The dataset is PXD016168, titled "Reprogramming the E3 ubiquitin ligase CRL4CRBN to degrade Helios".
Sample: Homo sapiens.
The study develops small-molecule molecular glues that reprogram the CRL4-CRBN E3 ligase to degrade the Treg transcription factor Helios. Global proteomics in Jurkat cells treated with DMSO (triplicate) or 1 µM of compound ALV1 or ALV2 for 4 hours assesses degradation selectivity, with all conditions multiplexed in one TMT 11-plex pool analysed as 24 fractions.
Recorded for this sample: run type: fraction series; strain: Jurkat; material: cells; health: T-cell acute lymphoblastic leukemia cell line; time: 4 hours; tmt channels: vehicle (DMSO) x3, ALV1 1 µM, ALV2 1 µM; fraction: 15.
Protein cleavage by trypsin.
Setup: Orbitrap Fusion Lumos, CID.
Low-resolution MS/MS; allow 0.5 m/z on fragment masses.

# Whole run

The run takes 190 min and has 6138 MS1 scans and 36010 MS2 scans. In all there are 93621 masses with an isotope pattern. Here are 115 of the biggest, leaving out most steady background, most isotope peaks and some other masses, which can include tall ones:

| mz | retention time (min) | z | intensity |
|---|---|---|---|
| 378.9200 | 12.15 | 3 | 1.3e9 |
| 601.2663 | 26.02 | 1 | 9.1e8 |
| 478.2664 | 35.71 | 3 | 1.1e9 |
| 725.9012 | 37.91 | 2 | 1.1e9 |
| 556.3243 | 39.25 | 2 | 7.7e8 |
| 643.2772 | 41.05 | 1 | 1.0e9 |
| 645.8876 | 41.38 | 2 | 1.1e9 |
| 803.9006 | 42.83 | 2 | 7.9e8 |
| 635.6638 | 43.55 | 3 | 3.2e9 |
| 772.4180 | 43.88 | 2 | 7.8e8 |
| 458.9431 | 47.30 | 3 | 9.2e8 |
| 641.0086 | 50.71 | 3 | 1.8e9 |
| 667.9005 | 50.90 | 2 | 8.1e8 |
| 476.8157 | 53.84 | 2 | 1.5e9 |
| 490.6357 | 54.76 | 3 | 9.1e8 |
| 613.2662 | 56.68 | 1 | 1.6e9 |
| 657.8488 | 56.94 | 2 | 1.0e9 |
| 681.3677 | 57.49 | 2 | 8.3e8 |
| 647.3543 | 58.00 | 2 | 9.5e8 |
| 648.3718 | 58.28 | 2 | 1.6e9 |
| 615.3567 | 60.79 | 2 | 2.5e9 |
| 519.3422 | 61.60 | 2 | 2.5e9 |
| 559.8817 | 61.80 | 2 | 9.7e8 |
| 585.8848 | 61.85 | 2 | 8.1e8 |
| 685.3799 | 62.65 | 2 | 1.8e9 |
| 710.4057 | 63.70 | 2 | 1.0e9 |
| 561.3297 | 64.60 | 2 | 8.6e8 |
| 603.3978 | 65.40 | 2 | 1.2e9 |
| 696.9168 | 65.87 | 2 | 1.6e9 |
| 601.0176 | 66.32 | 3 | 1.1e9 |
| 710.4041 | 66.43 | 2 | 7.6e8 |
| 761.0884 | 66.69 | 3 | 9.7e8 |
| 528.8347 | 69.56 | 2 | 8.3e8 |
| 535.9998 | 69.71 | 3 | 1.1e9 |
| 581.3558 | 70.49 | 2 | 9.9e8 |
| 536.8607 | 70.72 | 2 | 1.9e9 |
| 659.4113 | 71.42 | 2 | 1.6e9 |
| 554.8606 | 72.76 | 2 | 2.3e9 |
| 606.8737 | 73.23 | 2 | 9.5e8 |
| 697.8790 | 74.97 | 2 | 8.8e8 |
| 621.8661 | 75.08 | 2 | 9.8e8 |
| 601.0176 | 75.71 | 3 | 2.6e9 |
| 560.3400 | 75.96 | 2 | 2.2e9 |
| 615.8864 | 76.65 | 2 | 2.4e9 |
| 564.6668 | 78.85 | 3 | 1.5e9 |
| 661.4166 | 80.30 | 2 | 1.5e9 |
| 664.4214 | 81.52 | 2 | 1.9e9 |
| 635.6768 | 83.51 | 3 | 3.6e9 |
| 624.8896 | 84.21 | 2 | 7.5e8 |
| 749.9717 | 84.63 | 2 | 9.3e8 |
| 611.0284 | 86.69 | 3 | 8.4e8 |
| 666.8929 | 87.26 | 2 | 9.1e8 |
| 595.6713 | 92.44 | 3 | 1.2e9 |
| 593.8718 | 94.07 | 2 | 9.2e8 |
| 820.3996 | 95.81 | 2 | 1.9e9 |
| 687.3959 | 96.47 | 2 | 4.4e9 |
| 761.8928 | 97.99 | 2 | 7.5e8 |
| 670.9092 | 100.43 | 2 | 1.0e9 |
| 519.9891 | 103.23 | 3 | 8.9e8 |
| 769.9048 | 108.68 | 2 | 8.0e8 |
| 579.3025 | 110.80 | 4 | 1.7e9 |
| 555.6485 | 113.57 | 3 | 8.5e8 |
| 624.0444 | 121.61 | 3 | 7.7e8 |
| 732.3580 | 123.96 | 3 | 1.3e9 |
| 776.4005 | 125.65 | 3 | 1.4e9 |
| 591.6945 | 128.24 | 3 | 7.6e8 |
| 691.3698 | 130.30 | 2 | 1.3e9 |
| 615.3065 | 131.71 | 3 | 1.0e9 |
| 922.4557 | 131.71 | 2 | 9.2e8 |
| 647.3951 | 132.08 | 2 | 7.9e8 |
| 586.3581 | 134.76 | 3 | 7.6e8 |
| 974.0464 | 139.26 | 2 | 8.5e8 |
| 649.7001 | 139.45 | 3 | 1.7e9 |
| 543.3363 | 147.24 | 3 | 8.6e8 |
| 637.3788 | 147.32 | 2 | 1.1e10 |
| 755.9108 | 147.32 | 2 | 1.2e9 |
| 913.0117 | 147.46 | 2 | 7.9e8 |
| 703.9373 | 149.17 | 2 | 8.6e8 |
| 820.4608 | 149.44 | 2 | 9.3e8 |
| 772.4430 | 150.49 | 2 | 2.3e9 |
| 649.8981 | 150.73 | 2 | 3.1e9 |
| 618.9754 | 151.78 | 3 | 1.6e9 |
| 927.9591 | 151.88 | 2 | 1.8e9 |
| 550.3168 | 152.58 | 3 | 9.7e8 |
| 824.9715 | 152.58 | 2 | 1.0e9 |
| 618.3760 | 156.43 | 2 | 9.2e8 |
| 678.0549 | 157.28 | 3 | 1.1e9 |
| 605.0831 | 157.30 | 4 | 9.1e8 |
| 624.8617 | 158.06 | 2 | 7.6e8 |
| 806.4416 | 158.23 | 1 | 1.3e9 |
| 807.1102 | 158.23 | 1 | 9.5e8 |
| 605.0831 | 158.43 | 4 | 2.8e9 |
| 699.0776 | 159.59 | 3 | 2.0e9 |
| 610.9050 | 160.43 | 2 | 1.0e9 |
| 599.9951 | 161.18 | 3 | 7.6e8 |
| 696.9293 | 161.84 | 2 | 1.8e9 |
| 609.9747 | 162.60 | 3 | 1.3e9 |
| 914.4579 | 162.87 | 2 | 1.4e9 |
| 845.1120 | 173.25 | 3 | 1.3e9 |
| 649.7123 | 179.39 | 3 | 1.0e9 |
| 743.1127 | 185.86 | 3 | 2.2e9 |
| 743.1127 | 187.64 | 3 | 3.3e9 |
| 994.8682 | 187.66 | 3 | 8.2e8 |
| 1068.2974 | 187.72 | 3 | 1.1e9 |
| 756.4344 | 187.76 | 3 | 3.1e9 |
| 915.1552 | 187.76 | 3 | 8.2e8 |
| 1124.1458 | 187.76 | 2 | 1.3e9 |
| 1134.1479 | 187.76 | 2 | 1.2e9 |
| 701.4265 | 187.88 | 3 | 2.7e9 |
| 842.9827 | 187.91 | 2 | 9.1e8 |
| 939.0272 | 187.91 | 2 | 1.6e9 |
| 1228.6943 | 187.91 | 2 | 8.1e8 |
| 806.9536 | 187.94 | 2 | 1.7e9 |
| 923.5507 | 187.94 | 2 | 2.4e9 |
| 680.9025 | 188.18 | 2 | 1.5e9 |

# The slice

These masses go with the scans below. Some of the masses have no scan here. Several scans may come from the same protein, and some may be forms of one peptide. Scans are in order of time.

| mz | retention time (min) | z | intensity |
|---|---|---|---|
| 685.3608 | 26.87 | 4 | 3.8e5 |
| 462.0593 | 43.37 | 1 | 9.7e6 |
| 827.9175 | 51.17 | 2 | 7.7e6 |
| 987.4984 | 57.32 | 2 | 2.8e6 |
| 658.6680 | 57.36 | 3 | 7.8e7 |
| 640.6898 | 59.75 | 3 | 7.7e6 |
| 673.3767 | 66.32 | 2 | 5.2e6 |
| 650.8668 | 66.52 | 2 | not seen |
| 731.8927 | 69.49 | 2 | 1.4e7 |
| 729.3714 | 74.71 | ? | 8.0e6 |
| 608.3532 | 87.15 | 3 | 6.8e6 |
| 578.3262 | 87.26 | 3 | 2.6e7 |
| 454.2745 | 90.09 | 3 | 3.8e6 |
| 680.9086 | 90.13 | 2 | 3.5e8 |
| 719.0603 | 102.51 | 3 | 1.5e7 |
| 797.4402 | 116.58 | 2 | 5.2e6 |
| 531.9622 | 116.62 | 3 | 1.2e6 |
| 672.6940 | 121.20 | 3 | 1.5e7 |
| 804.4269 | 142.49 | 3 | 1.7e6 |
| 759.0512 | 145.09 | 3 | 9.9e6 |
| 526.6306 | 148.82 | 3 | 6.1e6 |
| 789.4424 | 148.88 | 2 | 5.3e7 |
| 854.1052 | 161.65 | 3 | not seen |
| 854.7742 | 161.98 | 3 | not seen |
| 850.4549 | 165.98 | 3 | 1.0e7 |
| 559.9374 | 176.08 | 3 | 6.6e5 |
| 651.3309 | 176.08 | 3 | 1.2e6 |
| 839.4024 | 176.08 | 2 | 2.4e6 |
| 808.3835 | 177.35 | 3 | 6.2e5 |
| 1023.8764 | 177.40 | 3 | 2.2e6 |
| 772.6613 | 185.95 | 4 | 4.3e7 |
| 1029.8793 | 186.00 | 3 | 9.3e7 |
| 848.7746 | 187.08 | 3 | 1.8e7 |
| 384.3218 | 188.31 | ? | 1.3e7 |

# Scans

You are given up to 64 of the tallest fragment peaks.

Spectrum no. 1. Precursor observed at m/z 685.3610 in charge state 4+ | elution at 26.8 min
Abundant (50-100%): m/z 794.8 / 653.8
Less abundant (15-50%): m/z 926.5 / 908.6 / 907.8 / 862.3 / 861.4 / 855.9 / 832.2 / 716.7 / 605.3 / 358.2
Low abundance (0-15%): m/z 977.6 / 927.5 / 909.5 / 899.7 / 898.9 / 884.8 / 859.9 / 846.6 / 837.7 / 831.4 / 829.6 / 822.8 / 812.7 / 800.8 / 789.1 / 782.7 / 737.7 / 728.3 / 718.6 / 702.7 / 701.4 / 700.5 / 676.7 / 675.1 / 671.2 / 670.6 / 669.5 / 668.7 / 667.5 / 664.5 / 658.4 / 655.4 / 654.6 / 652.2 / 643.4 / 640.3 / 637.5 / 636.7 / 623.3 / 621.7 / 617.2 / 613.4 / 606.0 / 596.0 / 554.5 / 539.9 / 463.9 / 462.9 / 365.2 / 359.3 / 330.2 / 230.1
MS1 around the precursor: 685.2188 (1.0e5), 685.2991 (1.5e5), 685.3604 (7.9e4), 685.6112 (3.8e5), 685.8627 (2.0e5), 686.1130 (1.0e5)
Rank 1: (tmt)-QPGQQRPGPGAGAPAGRPEGGGPWAR - 0.99
Fragment matches: 643.4 y6, 700.5 y7, 926.5 y9, 907.8 y20++, 794.8 y25+++, 358.2 b1, 640.3 b4, 462.9 b6++, 716.7 b13++, 605.3 b17+++, 832.2 b24+++, 623.3 b4-NH3, 330.2 a1, 606.0 y12++ or y20+++, 359.3 b1 iso1, 701.4 y7 iso1, 927.5 y9 iso1

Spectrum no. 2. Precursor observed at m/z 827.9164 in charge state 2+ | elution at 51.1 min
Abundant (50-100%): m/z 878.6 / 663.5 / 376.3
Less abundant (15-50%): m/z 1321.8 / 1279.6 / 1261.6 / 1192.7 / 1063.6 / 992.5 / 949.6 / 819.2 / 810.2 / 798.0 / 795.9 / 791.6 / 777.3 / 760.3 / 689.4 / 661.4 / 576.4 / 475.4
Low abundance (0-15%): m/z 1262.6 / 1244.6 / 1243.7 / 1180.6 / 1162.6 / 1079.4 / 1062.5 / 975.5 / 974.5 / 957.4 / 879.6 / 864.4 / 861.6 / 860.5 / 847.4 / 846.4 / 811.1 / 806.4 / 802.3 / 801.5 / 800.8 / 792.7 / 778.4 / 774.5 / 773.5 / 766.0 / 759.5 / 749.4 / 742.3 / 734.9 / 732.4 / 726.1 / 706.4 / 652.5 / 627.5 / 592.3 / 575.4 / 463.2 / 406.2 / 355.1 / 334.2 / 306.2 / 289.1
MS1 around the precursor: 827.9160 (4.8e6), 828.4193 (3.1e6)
Rank 1: WFEENASQSTVK(tmt) - 0.99
Fragment matches: 376.3 y1, 475.4 y2, 576.4 y3, 663.5 y4, 791.6 y5, 878.6 y6, 949.6 y7, 1063.6 y8, 1192.7 y9, 1321.8 y10, 661.4 y10++, 734.9 y11++, 334.2 b2, 463.2 b3, 592.3 b4, 706.4 b5, 777.3 b6, 864.4 b7, 992.5 b8, 1079.4 b9, 1180.6 b10, 1279.6 b11, 773.5 y5-H2O, 774.5 y5-NH3, 860.5 y6-H2O, 652.5 y10-H2O++, 726.1 y11-H2O++, 689.4 b5-NH3, 759.5 b6-H2O, 760.3 b6-NH3, 846.4 b7-H2O, 847.4 b7-NH3, 974.5 b8-H2O, 975.5 b8-NH3, 1062.5 b9-NH3, 1162.6 b10-H2O, 1261.6 b11-H2O, 306.2 a2, 749.4 a6, 819.2 p-H2O++, 778.4 b6 iso1, 792.7 y5 iso1, 879.6 y6 iso1

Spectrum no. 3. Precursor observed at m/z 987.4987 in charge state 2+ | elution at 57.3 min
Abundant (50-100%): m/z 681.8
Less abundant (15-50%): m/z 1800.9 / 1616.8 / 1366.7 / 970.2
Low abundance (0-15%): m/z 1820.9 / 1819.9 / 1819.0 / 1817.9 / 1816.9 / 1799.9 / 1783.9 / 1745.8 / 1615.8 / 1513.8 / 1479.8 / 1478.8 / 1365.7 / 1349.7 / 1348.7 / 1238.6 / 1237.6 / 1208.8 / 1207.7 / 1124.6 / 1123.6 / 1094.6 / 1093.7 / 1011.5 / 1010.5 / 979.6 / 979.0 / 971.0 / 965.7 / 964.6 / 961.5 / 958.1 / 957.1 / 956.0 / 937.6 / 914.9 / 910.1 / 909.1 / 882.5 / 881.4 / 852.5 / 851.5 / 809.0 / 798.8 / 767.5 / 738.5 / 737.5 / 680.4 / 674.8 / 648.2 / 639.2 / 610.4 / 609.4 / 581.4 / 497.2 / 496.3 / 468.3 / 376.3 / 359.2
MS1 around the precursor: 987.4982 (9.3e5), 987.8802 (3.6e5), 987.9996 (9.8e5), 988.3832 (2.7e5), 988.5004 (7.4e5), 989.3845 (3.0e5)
Rank 1: (tmt)-EHLQNLENSAFTADR - 0.99
Fragment matches: 680.4 y6, 767.5 y7, 881.4 y8, 1010.5 y9, 1123.6 y10, 1237.6 y11, 1478.8 y13, 1615.8 y14, 359.2 b1, 496.3 b2, 737.5 b4, 851.5 b5, 964.6 b6, 1093.7 b7, 1207.7 b8, 1799.9 b14, 468.3 a2, 581.4 a3, 609.4 b3 or y5, 1348.7 b10-NH3 or y12-NH3, 1365.7 y12 or b10, 497.2 b2 iso1, 738.5 b4 iso1, 882.5 y8 iso1, 1011.5 y9 iso1

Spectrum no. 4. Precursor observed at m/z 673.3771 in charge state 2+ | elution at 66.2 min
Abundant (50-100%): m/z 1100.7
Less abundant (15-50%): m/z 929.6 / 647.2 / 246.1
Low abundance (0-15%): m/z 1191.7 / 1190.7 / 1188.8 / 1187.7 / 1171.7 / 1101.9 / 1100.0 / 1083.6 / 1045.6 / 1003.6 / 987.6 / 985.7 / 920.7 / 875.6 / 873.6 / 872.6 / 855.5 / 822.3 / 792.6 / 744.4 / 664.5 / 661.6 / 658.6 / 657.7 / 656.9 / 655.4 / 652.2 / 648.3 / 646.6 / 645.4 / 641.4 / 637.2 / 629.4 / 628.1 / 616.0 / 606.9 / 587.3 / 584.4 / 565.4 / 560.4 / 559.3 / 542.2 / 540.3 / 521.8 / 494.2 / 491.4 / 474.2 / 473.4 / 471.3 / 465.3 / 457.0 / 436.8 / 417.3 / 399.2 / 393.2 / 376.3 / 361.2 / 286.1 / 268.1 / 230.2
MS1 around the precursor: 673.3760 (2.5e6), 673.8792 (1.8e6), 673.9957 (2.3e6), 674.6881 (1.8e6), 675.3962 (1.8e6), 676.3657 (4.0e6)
Rank 1: (tmt)-AGIIC(cam)QLN(deam)AR - 0.99
Fragment matches: 246.1 y2, 361.2 y3, 1045.6 y9, 471.3 b3, 584.4 b4, 872.6 b6, 985.7 b7, 1100.7 b8, 1171.7 b9, 855.5 b6-NH3, 1083.6 b8-NH3, 664.5 p-H2O++, 873.6 b6 iso1, 1101.9 b8 iso1

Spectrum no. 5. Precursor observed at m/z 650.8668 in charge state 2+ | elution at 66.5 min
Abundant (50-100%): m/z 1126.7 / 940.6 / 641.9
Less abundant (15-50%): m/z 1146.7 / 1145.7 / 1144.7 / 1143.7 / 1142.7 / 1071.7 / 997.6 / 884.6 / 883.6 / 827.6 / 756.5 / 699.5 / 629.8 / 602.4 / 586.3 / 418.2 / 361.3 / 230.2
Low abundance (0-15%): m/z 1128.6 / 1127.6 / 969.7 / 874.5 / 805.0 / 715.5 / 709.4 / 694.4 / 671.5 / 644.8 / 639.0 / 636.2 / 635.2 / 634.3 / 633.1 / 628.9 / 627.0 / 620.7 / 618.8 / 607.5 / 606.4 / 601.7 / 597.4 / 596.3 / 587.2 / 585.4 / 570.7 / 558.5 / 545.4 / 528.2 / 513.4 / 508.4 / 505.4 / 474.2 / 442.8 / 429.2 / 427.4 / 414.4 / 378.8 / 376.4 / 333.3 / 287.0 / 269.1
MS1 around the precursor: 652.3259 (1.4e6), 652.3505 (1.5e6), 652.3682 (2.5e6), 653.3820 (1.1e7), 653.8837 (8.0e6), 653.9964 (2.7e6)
Rank 1: (tmt)-MGPALGAGIER - 0.99
Fragment matches: 474.2 y4, 545.4 y5, 602.4 y6, 715.5 y7, 883.6 y9, 940.6 y10, 361.3 b1, 418.2 b2, 586.3 b4, 699.5 b5, 756.5 b6, 827.6 b7, 997.6 b9, 1126.7 b10, 585.4 y6-NH3, 333.3 a1, 671.5 a5, 969.7 a9, 641.9 p-H2O++, 587.2 b4 iso1, 1127.6 b10 iso1

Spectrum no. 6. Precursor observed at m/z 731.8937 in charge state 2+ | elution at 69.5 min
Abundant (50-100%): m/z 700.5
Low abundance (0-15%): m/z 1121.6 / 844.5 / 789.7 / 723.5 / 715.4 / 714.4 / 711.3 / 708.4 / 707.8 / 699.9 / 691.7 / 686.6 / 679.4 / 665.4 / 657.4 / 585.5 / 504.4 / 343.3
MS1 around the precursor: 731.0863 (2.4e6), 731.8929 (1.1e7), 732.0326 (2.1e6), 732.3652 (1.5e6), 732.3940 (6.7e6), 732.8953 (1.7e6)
Rank 1: (tmt)-LLEEENAM(ox)LR - 0.90
Fragment matches: none

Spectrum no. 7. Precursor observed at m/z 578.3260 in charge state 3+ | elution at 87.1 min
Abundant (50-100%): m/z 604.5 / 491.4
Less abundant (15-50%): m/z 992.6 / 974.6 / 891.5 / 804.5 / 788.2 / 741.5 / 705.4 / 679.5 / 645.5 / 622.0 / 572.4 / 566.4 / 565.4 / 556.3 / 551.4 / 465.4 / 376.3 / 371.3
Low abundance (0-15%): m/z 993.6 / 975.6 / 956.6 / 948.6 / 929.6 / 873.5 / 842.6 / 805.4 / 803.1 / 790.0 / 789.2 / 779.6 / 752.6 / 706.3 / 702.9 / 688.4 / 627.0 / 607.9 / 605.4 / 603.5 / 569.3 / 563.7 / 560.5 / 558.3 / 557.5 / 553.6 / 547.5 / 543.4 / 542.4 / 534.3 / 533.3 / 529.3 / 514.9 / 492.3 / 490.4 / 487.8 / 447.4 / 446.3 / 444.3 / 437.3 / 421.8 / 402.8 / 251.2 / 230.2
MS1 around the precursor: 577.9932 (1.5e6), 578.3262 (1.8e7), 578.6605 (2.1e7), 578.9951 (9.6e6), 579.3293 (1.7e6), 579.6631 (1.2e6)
Rank 1: (tmt)-VDNFVSTHLDK(tmt) - 0.99
Fragment matches: 376.3 y1, 491.4 y2, 604.5 y3, 741.5 y4, 371.3 y4++, 842.6 y5, 421.8 y5++, 929.6 y6, 465.4 y6++, 514.9 y7++, 645.5 y9++, 702.9 y10++, 444.3 b2, 558.3 b3, 705.4 b4, 804.5 b5, 402.8 b5++, 891.5 b6, 446.3 b6++, 992.6 b7, 565.4 b8++, 622.0 b9++, 679.5 b10++, 688.4 b4-NH3, 873.5 b6-H2O, 974.6 b7-H2O, 487.8 b7-H2O++, 556.3 b8-H2O++, 572.4 p-H2O+++, 492.3 y2 iso1, 605.4 y3 iso1, 706.3 b4 iso1, 805.4 b5 iso1, 993.6 b7 iso1

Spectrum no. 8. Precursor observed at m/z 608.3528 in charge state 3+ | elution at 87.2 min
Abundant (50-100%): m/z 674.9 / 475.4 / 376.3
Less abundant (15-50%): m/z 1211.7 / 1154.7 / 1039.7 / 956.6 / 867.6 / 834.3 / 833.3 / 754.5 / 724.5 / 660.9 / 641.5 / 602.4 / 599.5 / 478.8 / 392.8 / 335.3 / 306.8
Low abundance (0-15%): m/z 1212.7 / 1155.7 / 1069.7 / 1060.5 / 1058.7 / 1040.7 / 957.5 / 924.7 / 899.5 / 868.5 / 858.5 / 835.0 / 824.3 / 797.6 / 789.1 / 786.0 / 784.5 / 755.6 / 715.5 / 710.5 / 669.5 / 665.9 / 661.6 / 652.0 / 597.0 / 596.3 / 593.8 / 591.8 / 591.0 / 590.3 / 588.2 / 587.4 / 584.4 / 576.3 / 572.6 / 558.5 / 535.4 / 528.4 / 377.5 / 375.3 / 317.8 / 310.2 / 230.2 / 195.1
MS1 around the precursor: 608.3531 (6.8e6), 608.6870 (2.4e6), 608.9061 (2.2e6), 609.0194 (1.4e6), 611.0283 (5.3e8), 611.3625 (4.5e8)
Rank 1: (tmt)-PSNLLLGDDGHVK(tmt) - 0.99
Fragment matches: 376.3 y1, 475.4 y2, 306.8 y3++, 669.5 y4, 335.3 y4++, 784.5 y5, 392.8 y5++, 899.5 y6, 956.6 y7, 478.8 y7++, 1069.7 y8, 535.4 y8++, 591.8 y9++, 528.4 b3, 641.5 b4, 754.5 b5, 867.6 b6, 924.7 b7, 1039.7 b8, 1154.7 b9, 1211.7 b10, 674.9 b11++, 724.5 b12++, 715.5 b12-H2O++, 602.4 p-H2O+++, 377.5 y1 iso1, 755.6 b5 iso1, 868.5 b6 iso1, 957.5 y7 iso1, 1040.7 b8 iso1, 1155.7 b9 iso1, 1212.7 b10 iso1

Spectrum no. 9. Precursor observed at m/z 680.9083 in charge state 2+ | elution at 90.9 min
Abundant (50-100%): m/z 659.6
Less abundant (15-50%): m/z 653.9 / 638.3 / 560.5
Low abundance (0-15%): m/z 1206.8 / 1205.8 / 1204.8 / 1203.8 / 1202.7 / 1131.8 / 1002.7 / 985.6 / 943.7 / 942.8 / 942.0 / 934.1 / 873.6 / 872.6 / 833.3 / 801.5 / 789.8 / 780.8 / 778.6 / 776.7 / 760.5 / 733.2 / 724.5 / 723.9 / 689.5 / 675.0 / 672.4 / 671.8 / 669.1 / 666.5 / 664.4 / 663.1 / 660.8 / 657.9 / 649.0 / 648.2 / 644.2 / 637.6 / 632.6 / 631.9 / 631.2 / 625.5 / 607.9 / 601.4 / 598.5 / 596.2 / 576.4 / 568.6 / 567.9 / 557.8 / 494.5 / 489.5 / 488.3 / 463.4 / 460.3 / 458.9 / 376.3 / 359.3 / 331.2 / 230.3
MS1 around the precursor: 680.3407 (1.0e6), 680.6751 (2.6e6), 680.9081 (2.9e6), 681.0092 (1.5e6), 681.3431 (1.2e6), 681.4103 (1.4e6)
Rank 1: (tmt)-EELAEALK(tmt) - 0.99
Fragment matches: 376.3 y1, 489.5 y2, 560.5 y3, 689.5 y4, 760.5 y5, 873.6 y6, 1002.7 y7, 359.3 b1, 488.3 b2, 601.4 b3, 672.4 b4, 801.5 b5, 872.6 b6, 985.6 b7, 331.2 a1, 460.3 a2

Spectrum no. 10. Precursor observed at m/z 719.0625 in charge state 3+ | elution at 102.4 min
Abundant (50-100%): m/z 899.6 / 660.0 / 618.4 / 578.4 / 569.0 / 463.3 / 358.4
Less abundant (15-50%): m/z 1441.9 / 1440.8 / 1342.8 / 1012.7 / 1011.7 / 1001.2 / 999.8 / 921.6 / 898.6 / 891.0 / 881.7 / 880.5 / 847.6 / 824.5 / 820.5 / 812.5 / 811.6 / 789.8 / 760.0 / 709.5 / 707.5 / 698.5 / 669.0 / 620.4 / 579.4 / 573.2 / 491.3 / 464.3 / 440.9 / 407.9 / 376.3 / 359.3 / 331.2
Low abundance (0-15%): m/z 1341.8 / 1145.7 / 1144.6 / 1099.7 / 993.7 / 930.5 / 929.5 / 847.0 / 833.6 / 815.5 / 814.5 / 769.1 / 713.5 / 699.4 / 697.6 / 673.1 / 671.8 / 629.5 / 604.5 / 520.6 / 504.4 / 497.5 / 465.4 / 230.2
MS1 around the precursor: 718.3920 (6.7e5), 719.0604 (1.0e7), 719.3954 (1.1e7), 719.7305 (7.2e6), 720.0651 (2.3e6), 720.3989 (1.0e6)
Rank 1: (tmt)-EPLEISISQDVHDSK(tmt) - 0.99
Fragment matches: 376.3 y1, 463.3 y2, 578.4 y3, 814.5 y5, 407.9 y5++, 929.5 y6, 1144.6 y8, 573.2 y8++, 629.5 y9++, 673.1 y10++, 698.5 b4, 811.6 b5, 898.6 b6, 1011.7 b7, 1341.8 b10, 671.8 b10++, 1440.8 b11, 789.8 b12++, 847.0 b13++, 880.5 b6-H2O, 497.5 b7-H2O++, 881.7 b14-H2O++, 331.2 a1, 358.4 y1-H2O or y4++, 464.3 y2 iso1, 579.4 y3 iso1, 699.4 b4 iso1, 812.5 b5 iso1, 930.5 y6 iso1

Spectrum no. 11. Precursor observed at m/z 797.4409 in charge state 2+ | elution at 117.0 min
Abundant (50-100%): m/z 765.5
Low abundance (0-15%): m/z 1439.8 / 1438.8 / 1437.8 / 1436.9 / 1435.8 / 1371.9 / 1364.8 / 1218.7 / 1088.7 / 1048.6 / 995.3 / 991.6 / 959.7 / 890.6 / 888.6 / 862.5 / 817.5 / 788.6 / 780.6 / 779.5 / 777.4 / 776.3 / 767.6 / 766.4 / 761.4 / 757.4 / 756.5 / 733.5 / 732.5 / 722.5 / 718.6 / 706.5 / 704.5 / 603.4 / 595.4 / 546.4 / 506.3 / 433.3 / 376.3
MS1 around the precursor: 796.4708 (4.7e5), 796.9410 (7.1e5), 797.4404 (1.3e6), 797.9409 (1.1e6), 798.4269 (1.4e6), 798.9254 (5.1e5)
Rank 1: (tmt)-EM(ox)ENLWGIK(tmt) - 0.90
Fragment matches: 376.3 y1, 546.4 y3, 732.5 y4, 788.6 p-H2O++

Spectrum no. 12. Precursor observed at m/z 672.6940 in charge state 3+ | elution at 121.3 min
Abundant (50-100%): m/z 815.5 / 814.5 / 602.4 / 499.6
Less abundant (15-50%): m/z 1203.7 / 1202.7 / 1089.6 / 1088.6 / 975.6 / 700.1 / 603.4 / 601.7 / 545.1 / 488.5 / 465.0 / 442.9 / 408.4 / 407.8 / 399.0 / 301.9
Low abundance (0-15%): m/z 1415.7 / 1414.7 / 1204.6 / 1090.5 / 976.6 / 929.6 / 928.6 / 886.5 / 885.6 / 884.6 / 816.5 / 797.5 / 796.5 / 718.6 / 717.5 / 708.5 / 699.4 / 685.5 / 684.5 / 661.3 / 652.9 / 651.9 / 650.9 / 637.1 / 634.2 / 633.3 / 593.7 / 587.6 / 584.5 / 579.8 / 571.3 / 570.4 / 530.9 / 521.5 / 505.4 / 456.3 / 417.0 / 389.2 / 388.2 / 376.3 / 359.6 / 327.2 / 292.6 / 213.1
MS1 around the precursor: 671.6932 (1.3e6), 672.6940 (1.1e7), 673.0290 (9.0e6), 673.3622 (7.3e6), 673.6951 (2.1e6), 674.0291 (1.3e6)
Rank 1: (tmt)-QLVNMC(cam)INPDPEK(tmt) - 0.99
Fragment matches: 376.3 y1, 505.4 y2, 602.4 y3, 301.9 y3++, 717.5 y4, 814.5 y5, 407.8 y5++, 928.6 y6, 465.0 y6++, 521.5 y7++, 570.4 b3, 684.5 b4, 975.6 b6, 488.5 b6++, 1088.6 b7, 545.1 b7++, 1202.7 b8, 1414.7 b10, 584.5 y3-H2O, 796.5 y5-H2O, 601.7 y8++ or b8++, 571.3 b3 iso1, 603.4 y3 iso1, 685.5 b4 iso1, 718.6 y4 iso1

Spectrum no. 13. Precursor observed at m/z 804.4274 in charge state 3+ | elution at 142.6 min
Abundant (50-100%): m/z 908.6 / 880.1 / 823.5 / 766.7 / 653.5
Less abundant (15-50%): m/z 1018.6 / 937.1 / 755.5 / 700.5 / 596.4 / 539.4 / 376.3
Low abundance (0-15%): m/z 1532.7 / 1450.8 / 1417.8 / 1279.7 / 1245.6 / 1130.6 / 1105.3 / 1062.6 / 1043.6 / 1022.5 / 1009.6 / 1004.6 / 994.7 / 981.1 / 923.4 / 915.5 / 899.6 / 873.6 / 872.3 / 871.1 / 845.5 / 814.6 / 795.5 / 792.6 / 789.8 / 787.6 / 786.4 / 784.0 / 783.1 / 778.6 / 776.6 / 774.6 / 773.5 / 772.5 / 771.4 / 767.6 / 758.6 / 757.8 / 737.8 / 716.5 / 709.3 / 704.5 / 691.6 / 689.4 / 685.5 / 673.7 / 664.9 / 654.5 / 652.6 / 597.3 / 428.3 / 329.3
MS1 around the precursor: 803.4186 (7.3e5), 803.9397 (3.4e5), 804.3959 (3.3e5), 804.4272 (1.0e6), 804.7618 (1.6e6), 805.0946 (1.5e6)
Rank 1: (tmt)-VVNMNQQSDTADLLGGYK(tmt) - 0.99
Fragment matches: 376.3 y1, 539.4 y2, 596.4 y3, 653.5 y4, 994.7 y7, 329.3 b1, 428.3 b2, 915.5 b6, 1043.6 b7, 1130.6 b8, 1245.6 b9, 1417.8 b11, 709.3 b11++, 1532.7 b12, 823.5 b13++, 880.1 b14++, 908.6 b15++, 937.1 b16++, 1018.6 b17++, 664.9 b10-H2O++, 700.5 b11-H2O++, 814.6 b13-H2O++, 871.1 b14-H2O++, 899.6 b15-H2O++, 1009.6 b17-H2O++, 766.7 b12++ or y5, 597.3 y3 iso1, 654.5 y4 iso1

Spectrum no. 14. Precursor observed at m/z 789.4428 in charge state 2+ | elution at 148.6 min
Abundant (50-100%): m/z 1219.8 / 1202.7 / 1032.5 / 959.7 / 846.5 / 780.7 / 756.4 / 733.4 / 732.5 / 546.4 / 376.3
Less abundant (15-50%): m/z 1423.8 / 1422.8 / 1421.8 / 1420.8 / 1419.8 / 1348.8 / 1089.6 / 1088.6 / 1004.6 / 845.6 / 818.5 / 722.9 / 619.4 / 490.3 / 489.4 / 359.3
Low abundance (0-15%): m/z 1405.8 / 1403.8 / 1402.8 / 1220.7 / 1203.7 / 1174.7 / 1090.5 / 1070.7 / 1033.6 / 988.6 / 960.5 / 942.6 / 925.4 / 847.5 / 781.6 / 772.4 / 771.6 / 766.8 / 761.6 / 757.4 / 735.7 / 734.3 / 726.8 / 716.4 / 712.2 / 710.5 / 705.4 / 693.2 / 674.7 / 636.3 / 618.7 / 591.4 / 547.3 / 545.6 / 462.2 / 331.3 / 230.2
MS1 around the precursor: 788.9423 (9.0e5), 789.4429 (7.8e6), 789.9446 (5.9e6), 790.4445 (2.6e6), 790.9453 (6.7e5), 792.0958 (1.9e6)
Against scan 11, this peptide measures about 16.00 Da lighter. Recurring here: scan 11's y1, y3 and y4.
Rank 1: (tmt)-EMENLWGIK(tmt) - 0.99
Fragment matches: 376.3 y1, 489.4 y2, 546.4 y3, 732.5 y4, 845.6 y5, 959.7 y6, 1088.6 y7, 1219.8 y8, 359.3 b1, 490.3 b2, 619.4 b3, 846.5 b5, 1032.5 b6, 1089.6 b7, 1202.7 b8, 942.6 y6-NH3, 1070.7 y7-H2O, 716.4 b4-NH3, 331.3 a1, 462.2 a2, 591.4 a3, 705.4 a4, 818.5 a5, 1004.6 a6, 1174.7 a8, 780.7 p-H2O++, 547.3 y3 iso1, 847.5 b5 iso1, 1033.6 b6 iso1, 1090.5 b7 iso1, 1203.7 b8 iso1, 1220.7 y8 iso1

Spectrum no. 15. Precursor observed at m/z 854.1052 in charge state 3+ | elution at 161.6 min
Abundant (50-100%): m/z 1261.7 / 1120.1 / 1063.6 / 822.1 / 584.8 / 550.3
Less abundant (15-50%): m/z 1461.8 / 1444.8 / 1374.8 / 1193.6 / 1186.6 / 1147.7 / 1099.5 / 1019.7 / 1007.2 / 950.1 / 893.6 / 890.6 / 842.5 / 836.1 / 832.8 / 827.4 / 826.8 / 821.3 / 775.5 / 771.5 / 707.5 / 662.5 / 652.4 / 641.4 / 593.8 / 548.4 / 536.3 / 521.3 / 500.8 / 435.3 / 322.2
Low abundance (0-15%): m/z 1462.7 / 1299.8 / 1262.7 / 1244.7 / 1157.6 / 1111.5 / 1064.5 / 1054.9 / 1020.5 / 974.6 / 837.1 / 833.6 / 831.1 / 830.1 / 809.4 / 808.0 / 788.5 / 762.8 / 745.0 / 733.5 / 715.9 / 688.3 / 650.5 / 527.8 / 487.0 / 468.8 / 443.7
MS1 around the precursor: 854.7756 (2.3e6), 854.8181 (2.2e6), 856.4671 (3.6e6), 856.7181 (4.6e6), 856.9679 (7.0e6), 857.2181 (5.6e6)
Rank 1: (tmt)-GHLDSM(ox)NVSLNQEDLNLLFR - 0.99
Fragment matches: 322.2 y2, 435.3 y3, 548.4 y4, 662.5 y5, 775.5 y6, 890.6 y7, 1019.7 y8, 1147.7 y9, 1261.7 y10, 1374.8 y11, 688.3 y11++, 1461.8 y12, 652.4 b4, 443.7 b6++, 500.8 b7++, 1099.5 b8, 550.3 b8++, 1186.6 b9, 593.8 b9++, 1299.8 b10, 650.5 b10++, 707.5 b11++, 771.5 b12++, 836.1 b13++, 893.6 b14++, 950.1 b15++, 1007.2 b16++, 1063.6 b17++, 1120.1 b18++, 1193.6 b19++, 1244.7 y10-NH3, 1444.8 y12-NH3, 641.4 b10-H2O++, 1020.5 y8 iso1, 1262.7 y10 iso1, 1462.7 y12 iso1

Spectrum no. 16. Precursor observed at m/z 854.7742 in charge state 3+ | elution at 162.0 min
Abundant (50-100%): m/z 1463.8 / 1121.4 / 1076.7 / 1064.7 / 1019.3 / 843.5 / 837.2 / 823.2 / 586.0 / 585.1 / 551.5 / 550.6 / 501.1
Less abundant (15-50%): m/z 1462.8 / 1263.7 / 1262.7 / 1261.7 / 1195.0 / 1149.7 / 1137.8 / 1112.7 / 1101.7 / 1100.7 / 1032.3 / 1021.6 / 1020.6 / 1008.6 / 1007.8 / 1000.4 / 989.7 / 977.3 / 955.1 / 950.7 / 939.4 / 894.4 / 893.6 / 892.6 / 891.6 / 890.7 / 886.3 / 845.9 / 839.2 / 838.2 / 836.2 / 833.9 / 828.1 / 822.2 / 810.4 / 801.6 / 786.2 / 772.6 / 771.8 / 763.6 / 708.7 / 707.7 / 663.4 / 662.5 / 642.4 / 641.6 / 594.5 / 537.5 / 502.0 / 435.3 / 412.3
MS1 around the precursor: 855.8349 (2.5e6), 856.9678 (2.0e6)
Rank 1: (tmt)-GHLDSM(ox)NVSLNQEDLNLLFR as its M+2 isotope - 0.45; or (tmt)-GHLDSM(ox)N(deam)VSLNQEDLNLLFR as its M+1 isotope - 0.40; or (tmt)-GHLDSM(ox)NVSLNQEDLN(deam)LLFR as its M+1 isotope - 0.05
The 1 Da shift has two readings: isotope or deamidation.
Fragment matches, assuming the first: 435.3 y3, 662.5 y5, 890.7 y7, 1261.7 y10, 955.1 y16++, 1137.8 y19++, 537.5 b3, 886.3 b6, 1000.4 b7, 501.1 b7++, 550.6 b8++, 707.7 b11++, 771.8 b12++, 836.2 b13++

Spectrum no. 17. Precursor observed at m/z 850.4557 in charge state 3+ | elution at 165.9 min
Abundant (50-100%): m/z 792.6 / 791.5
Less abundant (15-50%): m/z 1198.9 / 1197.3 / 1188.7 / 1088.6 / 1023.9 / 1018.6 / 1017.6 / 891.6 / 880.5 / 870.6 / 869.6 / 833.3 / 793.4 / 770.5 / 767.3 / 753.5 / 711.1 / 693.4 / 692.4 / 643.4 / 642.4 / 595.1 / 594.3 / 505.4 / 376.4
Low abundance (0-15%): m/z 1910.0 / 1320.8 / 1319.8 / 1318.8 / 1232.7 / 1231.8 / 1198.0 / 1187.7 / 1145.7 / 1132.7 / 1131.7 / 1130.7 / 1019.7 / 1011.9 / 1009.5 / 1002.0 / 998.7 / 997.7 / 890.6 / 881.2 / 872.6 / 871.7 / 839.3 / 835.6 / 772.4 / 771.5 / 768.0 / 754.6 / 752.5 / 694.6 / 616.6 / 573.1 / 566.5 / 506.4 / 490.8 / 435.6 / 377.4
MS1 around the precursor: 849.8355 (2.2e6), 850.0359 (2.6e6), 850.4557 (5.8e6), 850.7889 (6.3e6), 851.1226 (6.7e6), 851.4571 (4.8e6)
Rank 1: (tmt)-GEIYVPELGMSFQVQHEK(tmt) - 0.99
Fragment matches: 376.4 y1, 505.4 y2, 642.4 y3, 770.5 y4, 869.6 y5, 997.7 y6, 573.1 y7++, 1231.8 y8, 616.6 y8++, 767.3 y11++, 692.4 b4, 791.5 b5, 1017.6 b7, 1130.7 b8, 1187.7 b9, 594.3 b9++, 1318.8 b10, 890.6 b14++, 752.5 y4-H2O, 753.5 y4-NH3, 870.6 b6-H2O, 768.0 b12-H2O++, 377.4 y1 iso1, 506.4 y2 iso1, 754.6 y4-NH3 iso1, 771.5 y4 iso1, 871.7 b6-H2O iso1, 1232.7 y8 iso1

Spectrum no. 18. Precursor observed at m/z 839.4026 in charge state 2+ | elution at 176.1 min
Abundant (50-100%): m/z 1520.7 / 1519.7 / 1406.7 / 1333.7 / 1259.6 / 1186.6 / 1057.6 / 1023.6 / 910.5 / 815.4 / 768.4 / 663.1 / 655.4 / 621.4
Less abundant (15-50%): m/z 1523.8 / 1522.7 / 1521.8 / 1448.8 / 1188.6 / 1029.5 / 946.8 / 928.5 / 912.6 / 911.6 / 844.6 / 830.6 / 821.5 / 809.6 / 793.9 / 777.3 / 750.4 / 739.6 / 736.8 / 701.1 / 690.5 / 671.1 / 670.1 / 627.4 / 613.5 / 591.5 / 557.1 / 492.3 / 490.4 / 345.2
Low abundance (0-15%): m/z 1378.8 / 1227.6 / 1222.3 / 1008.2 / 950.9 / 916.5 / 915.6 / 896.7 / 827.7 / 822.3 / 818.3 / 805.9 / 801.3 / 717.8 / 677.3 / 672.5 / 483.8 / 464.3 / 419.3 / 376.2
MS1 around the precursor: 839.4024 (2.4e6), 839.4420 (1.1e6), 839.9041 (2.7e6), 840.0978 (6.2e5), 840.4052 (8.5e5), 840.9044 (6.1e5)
Rank 1: (tmt)-DFYLC(cam)EMAFPR - 0.99
Fragment matches: 419.3 y3, 490.4 y4, 621.4 y5, 750.4 y6, 910.5 y7, 1023.6 y8, 1186.6 y9, 1333.7 y10, 345.2 b1, 492.3 b2, 655.4 b3, 768.4 b4, 928.5 b5, 1057.6 b6, 1188.6 b7, 1259.6 b8, 1406.7 b9, 464.3 a2, 627.4 a3, 1029.5 a6, 830.6 p-H2O++

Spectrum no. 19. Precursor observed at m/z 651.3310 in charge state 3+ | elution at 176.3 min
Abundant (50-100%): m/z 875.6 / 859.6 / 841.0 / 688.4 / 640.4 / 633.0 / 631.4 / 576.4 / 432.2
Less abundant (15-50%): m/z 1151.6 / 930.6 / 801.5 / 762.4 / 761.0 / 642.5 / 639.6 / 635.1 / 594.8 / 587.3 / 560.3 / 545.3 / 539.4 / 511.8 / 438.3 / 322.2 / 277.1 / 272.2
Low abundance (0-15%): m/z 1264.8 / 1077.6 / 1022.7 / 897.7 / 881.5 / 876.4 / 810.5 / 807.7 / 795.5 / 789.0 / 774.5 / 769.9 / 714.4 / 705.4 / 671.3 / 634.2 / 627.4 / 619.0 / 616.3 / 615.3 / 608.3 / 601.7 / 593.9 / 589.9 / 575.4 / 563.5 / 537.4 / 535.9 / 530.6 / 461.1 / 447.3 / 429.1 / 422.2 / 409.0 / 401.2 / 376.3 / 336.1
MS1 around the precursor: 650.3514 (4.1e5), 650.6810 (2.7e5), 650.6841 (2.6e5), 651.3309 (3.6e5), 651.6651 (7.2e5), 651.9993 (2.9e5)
Rank 1: (tmt)-MAIC(cam)GLFEIQQC(cam)PR - 0.99
Fragment matches: 272.2 y2, 432.2 y3, 560.3 y4, 688.4 y5, 801.5 y6, 930.6 y7, 1077.6 y8, 539.4 y8++, 545.3 b3, 705.4 b4, 762.4 b5, 875.6 b6, 1022.7 b7, 511.8 b7++, 1151.6 b8, 576.4 b8++, 1264.8 b9, 633.0 b9++, 841.0 b12++, 761.0 y12++ or b11++, 876.4 b6 iso1

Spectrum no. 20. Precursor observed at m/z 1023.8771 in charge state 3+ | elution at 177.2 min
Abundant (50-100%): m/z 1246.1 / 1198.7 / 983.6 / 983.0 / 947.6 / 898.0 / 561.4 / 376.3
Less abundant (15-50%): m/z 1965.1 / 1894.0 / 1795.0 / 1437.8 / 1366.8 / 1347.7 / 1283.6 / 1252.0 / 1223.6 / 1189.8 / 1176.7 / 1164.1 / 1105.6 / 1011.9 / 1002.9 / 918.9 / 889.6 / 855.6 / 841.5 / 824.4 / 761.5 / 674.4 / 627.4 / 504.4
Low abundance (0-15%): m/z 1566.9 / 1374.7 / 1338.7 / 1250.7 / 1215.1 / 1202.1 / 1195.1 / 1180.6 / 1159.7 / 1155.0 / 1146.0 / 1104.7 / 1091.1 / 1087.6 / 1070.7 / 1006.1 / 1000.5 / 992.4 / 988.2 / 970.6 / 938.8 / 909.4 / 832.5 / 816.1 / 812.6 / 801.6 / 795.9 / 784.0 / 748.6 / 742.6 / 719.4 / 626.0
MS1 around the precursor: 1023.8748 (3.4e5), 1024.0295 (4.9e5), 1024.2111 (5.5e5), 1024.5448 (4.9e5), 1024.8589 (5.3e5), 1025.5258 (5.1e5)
Rank 1: (tmt)-GLQVDLQSD(-h2o)GAAAEDIVASEQSLGQK(tmt) - 0.75; or (tmt)-GLQVDLQS(-h2o)DGAAAEDIVASEQSLGQK(tmt) - 0.10
The site of the modification is ambiguous.
Fragment matches, assuming the first: 376.3 y1, 504.4 y2, 561.4 y3, 674.4 y4, 761.5 y5, 889.6 y6, 1105.6 y8, 1176.7 y9, 1000.5 y18++, 627.4 b4, 742.6 b5, 855.6 b6, 983.6 b7, 1070.7 b8, 1366.8 b12, 1437.8 b13, 719.4 b13++, 1566.9 b14, 784.0 b14++, 841.5 b15++, 1795.0 b16, 898.0 b16++, 1894.0 b17, 947.6 b17++, 1965.1 b18, 983.0 b18++, 1091.1 b20++, 1155.0 b21++, 1198.7 b22++, 1283.6 b24++, 1347.7 b25++, 1087.6 y8-H2O, 1159.7 y9-NH3, 832.5 b15-H2O++, 938.8 b17-H2O++, 1146.0 b21-H2O++, 1189.8 b22-H2O++, 1246.1 b23-H2O++, 1338.7 a12 or b25-H2O++

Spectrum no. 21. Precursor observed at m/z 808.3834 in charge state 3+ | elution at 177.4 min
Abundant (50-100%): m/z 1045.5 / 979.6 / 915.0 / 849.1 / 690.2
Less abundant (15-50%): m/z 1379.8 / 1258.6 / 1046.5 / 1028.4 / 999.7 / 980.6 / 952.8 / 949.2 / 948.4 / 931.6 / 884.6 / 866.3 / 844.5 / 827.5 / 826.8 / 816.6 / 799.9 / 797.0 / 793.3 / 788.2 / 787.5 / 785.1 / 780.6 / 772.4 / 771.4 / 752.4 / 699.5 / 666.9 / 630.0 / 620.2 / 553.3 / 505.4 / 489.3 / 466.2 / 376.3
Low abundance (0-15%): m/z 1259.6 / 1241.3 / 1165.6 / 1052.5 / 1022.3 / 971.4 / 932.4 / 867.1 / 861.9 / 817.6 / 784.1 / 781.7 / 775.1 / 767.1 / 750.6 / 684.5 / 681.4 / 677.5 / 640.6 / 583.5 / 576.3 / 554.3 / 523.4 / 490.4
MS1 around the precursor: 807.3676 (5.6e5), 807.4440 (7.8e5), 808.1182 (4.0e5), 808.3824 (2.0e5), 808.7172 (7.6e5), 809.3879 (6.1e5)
Rank 1: (tmt)-LDSLSAYWNVNC(cam)SMSYQR - 0.99
Fragment matches: 466.2 y3, 553.3 y4, 684.5 y5, 771.4 y6, 1045.5 y8, 523.4 y8++, 1258.6 y10, 630.0 y10++, 816.6 b6, 1165.6 b8, 640.6 b9++, 690.2 b10++, 826.8 b12++, 1028.4 y8-NH3, 931.6 y7 or y15-NH3++, 979.6 b7 or b15++, 554.3 y4 iso1, 817.6 b6 iso1, 1046.5 y8 iso1, 1259.6 y10 iso1

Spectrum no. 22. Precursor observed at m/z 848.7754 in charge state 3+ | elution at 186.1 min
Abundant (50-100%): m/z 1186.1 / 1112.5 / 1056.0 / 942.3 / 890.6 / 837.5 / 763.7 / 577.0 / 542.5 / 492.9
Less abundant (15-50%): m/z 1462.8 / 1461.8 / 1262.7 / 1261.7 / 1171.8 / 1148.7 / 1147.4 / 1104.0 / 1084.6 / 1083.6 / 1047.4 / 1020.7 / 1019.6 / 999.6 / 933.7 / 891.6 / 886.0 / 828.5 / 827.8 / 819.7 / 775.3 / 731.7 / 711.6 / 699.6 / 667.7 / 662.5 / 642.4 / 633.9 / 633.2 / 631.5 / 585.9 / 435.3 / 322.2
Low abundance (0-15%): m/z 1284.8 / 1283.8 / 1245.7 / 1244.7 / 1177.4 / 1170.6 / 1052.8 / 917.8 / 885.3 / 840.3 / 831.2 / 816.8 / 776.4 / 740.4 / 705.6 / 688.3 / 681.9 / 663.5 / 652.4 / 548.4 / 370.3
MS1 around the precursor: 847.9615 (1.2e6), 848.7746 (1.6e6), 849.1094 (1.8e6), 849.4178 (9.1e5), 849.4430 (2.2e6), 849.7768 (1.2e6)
Compared with scan 15, the neutral mass is about 15.99 Da lighter. Recurring here: scan 15's y3, y4, y5, y7, y8, y10, y11++ and y12. Moved by the same mass, divided by the ion's charge: that scan's b7++ to 492.9, b8 to 1083.6, b8++ to 542.5, b9 to 1170.6, b9++ to 585.9.
Rank 1: (tmt)-GHLDSMNVSLNQEDLNLLFR - 0.99
Fragment matches: 322.2 y2, 435.3 y3, 548.4 y4, 662.5 y5, 890.6 y7, 1019.6 y8, 1261.7 y10, 631.5 y10++, 688.3 y11++, 1461.8 y12, 731.7 y12++, 652.4 b4, 370.3 b5++, 492.9 b7++, 1083.6 b8, 542.5 b8++, 1170.6 b9, 585.9 b9++, 1283.8 b10, 642.4 b10++, 699.6 b11++, 763.7 b12++, 827.8 b13++, 942.3 b15++, 1056.0 b17++, 1112.5 b18++, 1244.7 y10-NH3, 663.5 y5 iso1, 891.6 y7 iso1, 1084.6 b8 iso1

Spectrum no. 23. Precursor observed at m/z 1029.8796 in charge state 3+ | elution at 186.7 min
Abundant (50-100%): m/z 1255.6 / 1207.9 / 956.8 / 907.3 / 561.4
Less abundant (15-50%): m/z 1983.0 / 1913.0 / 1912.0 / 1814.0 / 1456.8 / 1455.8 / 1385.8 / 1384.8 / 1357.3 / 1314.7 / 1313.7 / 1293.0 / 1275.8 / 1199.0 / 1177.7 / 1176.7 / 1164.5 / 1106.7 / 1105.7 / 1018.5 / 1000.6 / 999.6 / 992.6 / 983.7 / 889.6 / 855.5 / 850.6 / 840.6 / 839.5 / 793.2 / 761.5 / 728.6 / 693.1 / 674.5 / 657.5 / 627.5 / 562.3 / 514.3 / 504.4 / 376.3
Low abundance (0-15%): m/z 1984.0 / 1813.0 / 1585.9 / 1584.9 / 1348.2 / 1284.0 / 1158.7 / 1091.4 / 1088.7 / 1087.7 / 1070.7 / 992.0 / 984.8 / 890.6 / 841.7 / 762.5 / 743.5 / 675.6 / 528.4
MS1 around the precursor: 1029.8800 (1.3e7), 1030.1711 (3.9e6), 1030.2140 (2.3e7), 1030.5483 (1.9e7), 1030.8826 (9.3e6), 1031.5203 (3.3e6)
Rank 1: (tmt)-GLQVDLQSDGAAAEDIVASEQSLGQK(tmt) - 0.99
Fragment matches: 376.3 y1, 504.4 y2, 561.4 y3, 674.5 y4, 761.5 y5, 889.6 y6, 1018.5 y7, 1105.7 y8, 1176.7 y9, 1275.8 y10, 528.4 b3, 627.5 b4, 855.5 b6, 983.7 b7, 1070.7 b8, 1313.7 b11, 1384.8 b12, 693.1 b12++, 1455.8 b13, 728.6 b13++, 1584.9 b14, 793.2 b14++, 850.6 b15++, 1813.0 b16, 907.3 b16++, 1912.0 b17, 956.8 b17++, 1983.0 b18, 992.0 b18++, 1207.9 b22++, 1293.0 b24++, 743.5 y5-H2O, 1087.7 y8-H2O, 1158.7 y9-H2O, 1091.4 b20-H2O++, 1284.0 b24-H2O++, 657.5 y4-NH3 or b11++, 1164.5 b21++ or y21-H2O++, 562.3 y3 iso1, 675.6 y4 iso1, 762.5 y5 iso1, 890.6 y6 iso1, 984.8 b7 iso1, 1106.7 y8 iso1, 1177.7 y9 iso1, 1314.7 b11 iso1, 1385.8 b12 iso1, 1456.8 b13 iso1, 1585.9 b14 iso1, 1814.0 b16 iso1, 1913.0 b17 iso1, 1984.0 b18 iso1

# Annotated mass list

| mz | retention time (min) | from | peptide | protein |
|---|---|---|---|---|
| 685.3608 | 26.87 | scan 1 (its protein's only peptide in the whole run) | (tmt)-QPGQQRPGPGAGAPAGRPEGGGPWAR | ITPKC (rests on one peptide) |
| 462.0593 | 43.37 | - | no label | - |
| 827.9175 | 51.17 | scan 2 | WFEENASQSTVK(tmt) | ILF2 |
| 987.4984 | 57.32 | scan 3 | (tmt)-EHLQNLENSAFTADR | USP3 |
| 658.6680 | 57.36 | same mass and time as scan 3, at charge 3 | (tmt)-EHLQNLENSAFTADR | USP3 |
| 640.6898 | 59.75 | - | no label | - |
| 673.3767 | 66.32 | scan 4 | (tmt)-AGIIC(cam)QLN(deam)AR | MCM4 |
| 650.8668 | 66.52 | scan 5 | (tmt)-MGPALGAGIER | HNRNPM |
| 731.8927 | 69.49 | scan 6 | (tmt)-LLEEENAM(ox)LR | ZC3H10 |
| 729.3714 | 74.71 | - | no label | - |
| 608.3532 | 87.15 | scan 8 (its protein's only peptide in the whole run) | (tmt)-PSNLLLGDDGHVK(tmt) | CAMKK1 (rests on one peptide) |
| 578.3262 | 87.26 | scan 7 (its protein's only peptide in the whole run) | (tmt)-VDNFVSTHLDK(tmt) | BOD1 (rests on one peptide) |
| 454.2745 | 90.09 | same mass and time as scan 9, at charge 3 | (tmt)-EELAEALK(tmt) | MCM4 |
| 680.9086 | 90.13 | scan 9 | (tmt)-EELAEALK(tmt) | MCM4 |
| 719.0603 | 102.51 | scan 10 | (tmt)-EPLEISISQDVHDSK(tmt) | VPS13C |
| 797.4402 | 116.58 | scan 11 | (tmt)-EM(ox)ENLWGIK(tmt) | VPS13C |
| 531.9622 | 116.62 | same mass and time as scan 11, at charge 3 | (tmt)-EM(ox)ENLWGIK(tmt) | VPS13C |
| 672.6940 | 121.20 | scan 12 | (tmt)-QLVNMC(cam)INPDPEK(tmt) | NEK7 |
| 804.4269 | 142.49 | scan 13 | (tmt)-VVNMNQQSDTADLLGGYK(tmt) | MDN1 |
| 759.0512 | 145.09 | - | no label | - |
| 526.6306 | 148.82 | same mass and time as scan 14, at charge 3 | (tmt)-EMENLWGIK(tmt) | VPS13C |
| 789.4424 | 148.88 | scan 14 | (tmt)-EMENLWGIK(tmt) | VPS13C |
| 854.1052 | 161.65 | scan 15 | (tmt)-GHLDSM(ox)NVSLNQEDLNLLFR | VPS13C |
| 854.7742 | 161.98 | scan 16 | (tmt)-GHLDSM(ox)NVSLNQEDLNLLFR as its M+2 isotope (uncertain) | VPS13C |
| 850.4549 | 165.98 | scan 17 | (tmt)-GEIYVPELGMSFQVQHEK(tmt) | MDN1 |
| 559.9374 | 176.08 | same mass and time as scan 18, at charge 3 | (tmt)-DFYLC(cam)EMAFPR | ILF2 |
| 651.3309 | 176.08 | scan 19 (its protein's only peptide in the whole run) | (tmt)-MAIC(cam)GLFEIQQC(cam)PR | ZRSR2P1 (or a close relative) (rests on one peptide) |
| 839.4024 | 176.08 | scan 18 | (tmt)-DFYLC(cam)EMAFPR | ILF2 |
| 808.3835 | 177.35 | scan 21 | (tmt)-LDSLSAYWNVNC(cam)SMSYQR | VPS13C |
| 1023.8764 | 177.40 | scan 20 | (tmt)-GLQVDLQSD(-h2o)GAAAEDIVASEQSLGQK(tmt) (site uncertain) | MCM4 |
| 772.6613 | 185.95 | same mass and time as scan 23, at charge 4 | (tmt)-GLQVDLQSDGAAAEDIVASEQSLGQK(tmt) | MCM4 |
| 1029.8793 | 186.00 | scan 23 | (tmt)-GLQVDLQSDGAAAEDIVASEQSLGQK(tmt) | MCM4 |
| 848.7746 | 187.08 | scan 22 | (tmt)-GHLDSMNVSLNQEDLNLLFR | VPS13C |
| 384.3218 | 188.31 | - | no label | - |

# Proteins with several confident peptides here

- Scans 2 and 18: 2 peptides of Interleukin enhancer-binding factor 2 (ILF2, Q12905). These scans cover residues 33-43 and 210-221 of its 390 residues.
- Scans 4, 9, 20 and 23: 3 peptides of DNA replication licensing factor MCM4 (MCM4, P33991). These scans cover residues 124-149, 601-610 and 799-806 of its 863 residues.
- Scans 10, 11, 14, 15, 16, 21 and 22: 4 peptides of Intermembrane lipid transfer protein VPS13C (VPS13C, Q709C8). These scans cover residues 252-269, 1346-1365, 1393-1407 and 2234-2242 of its 3753 residues.
- Scans 13 and 17: 2 peptides of Midasin (MDN1, Q9NU22). These scans cover residues 700-717 and 1844-1861 of its 5596 residues.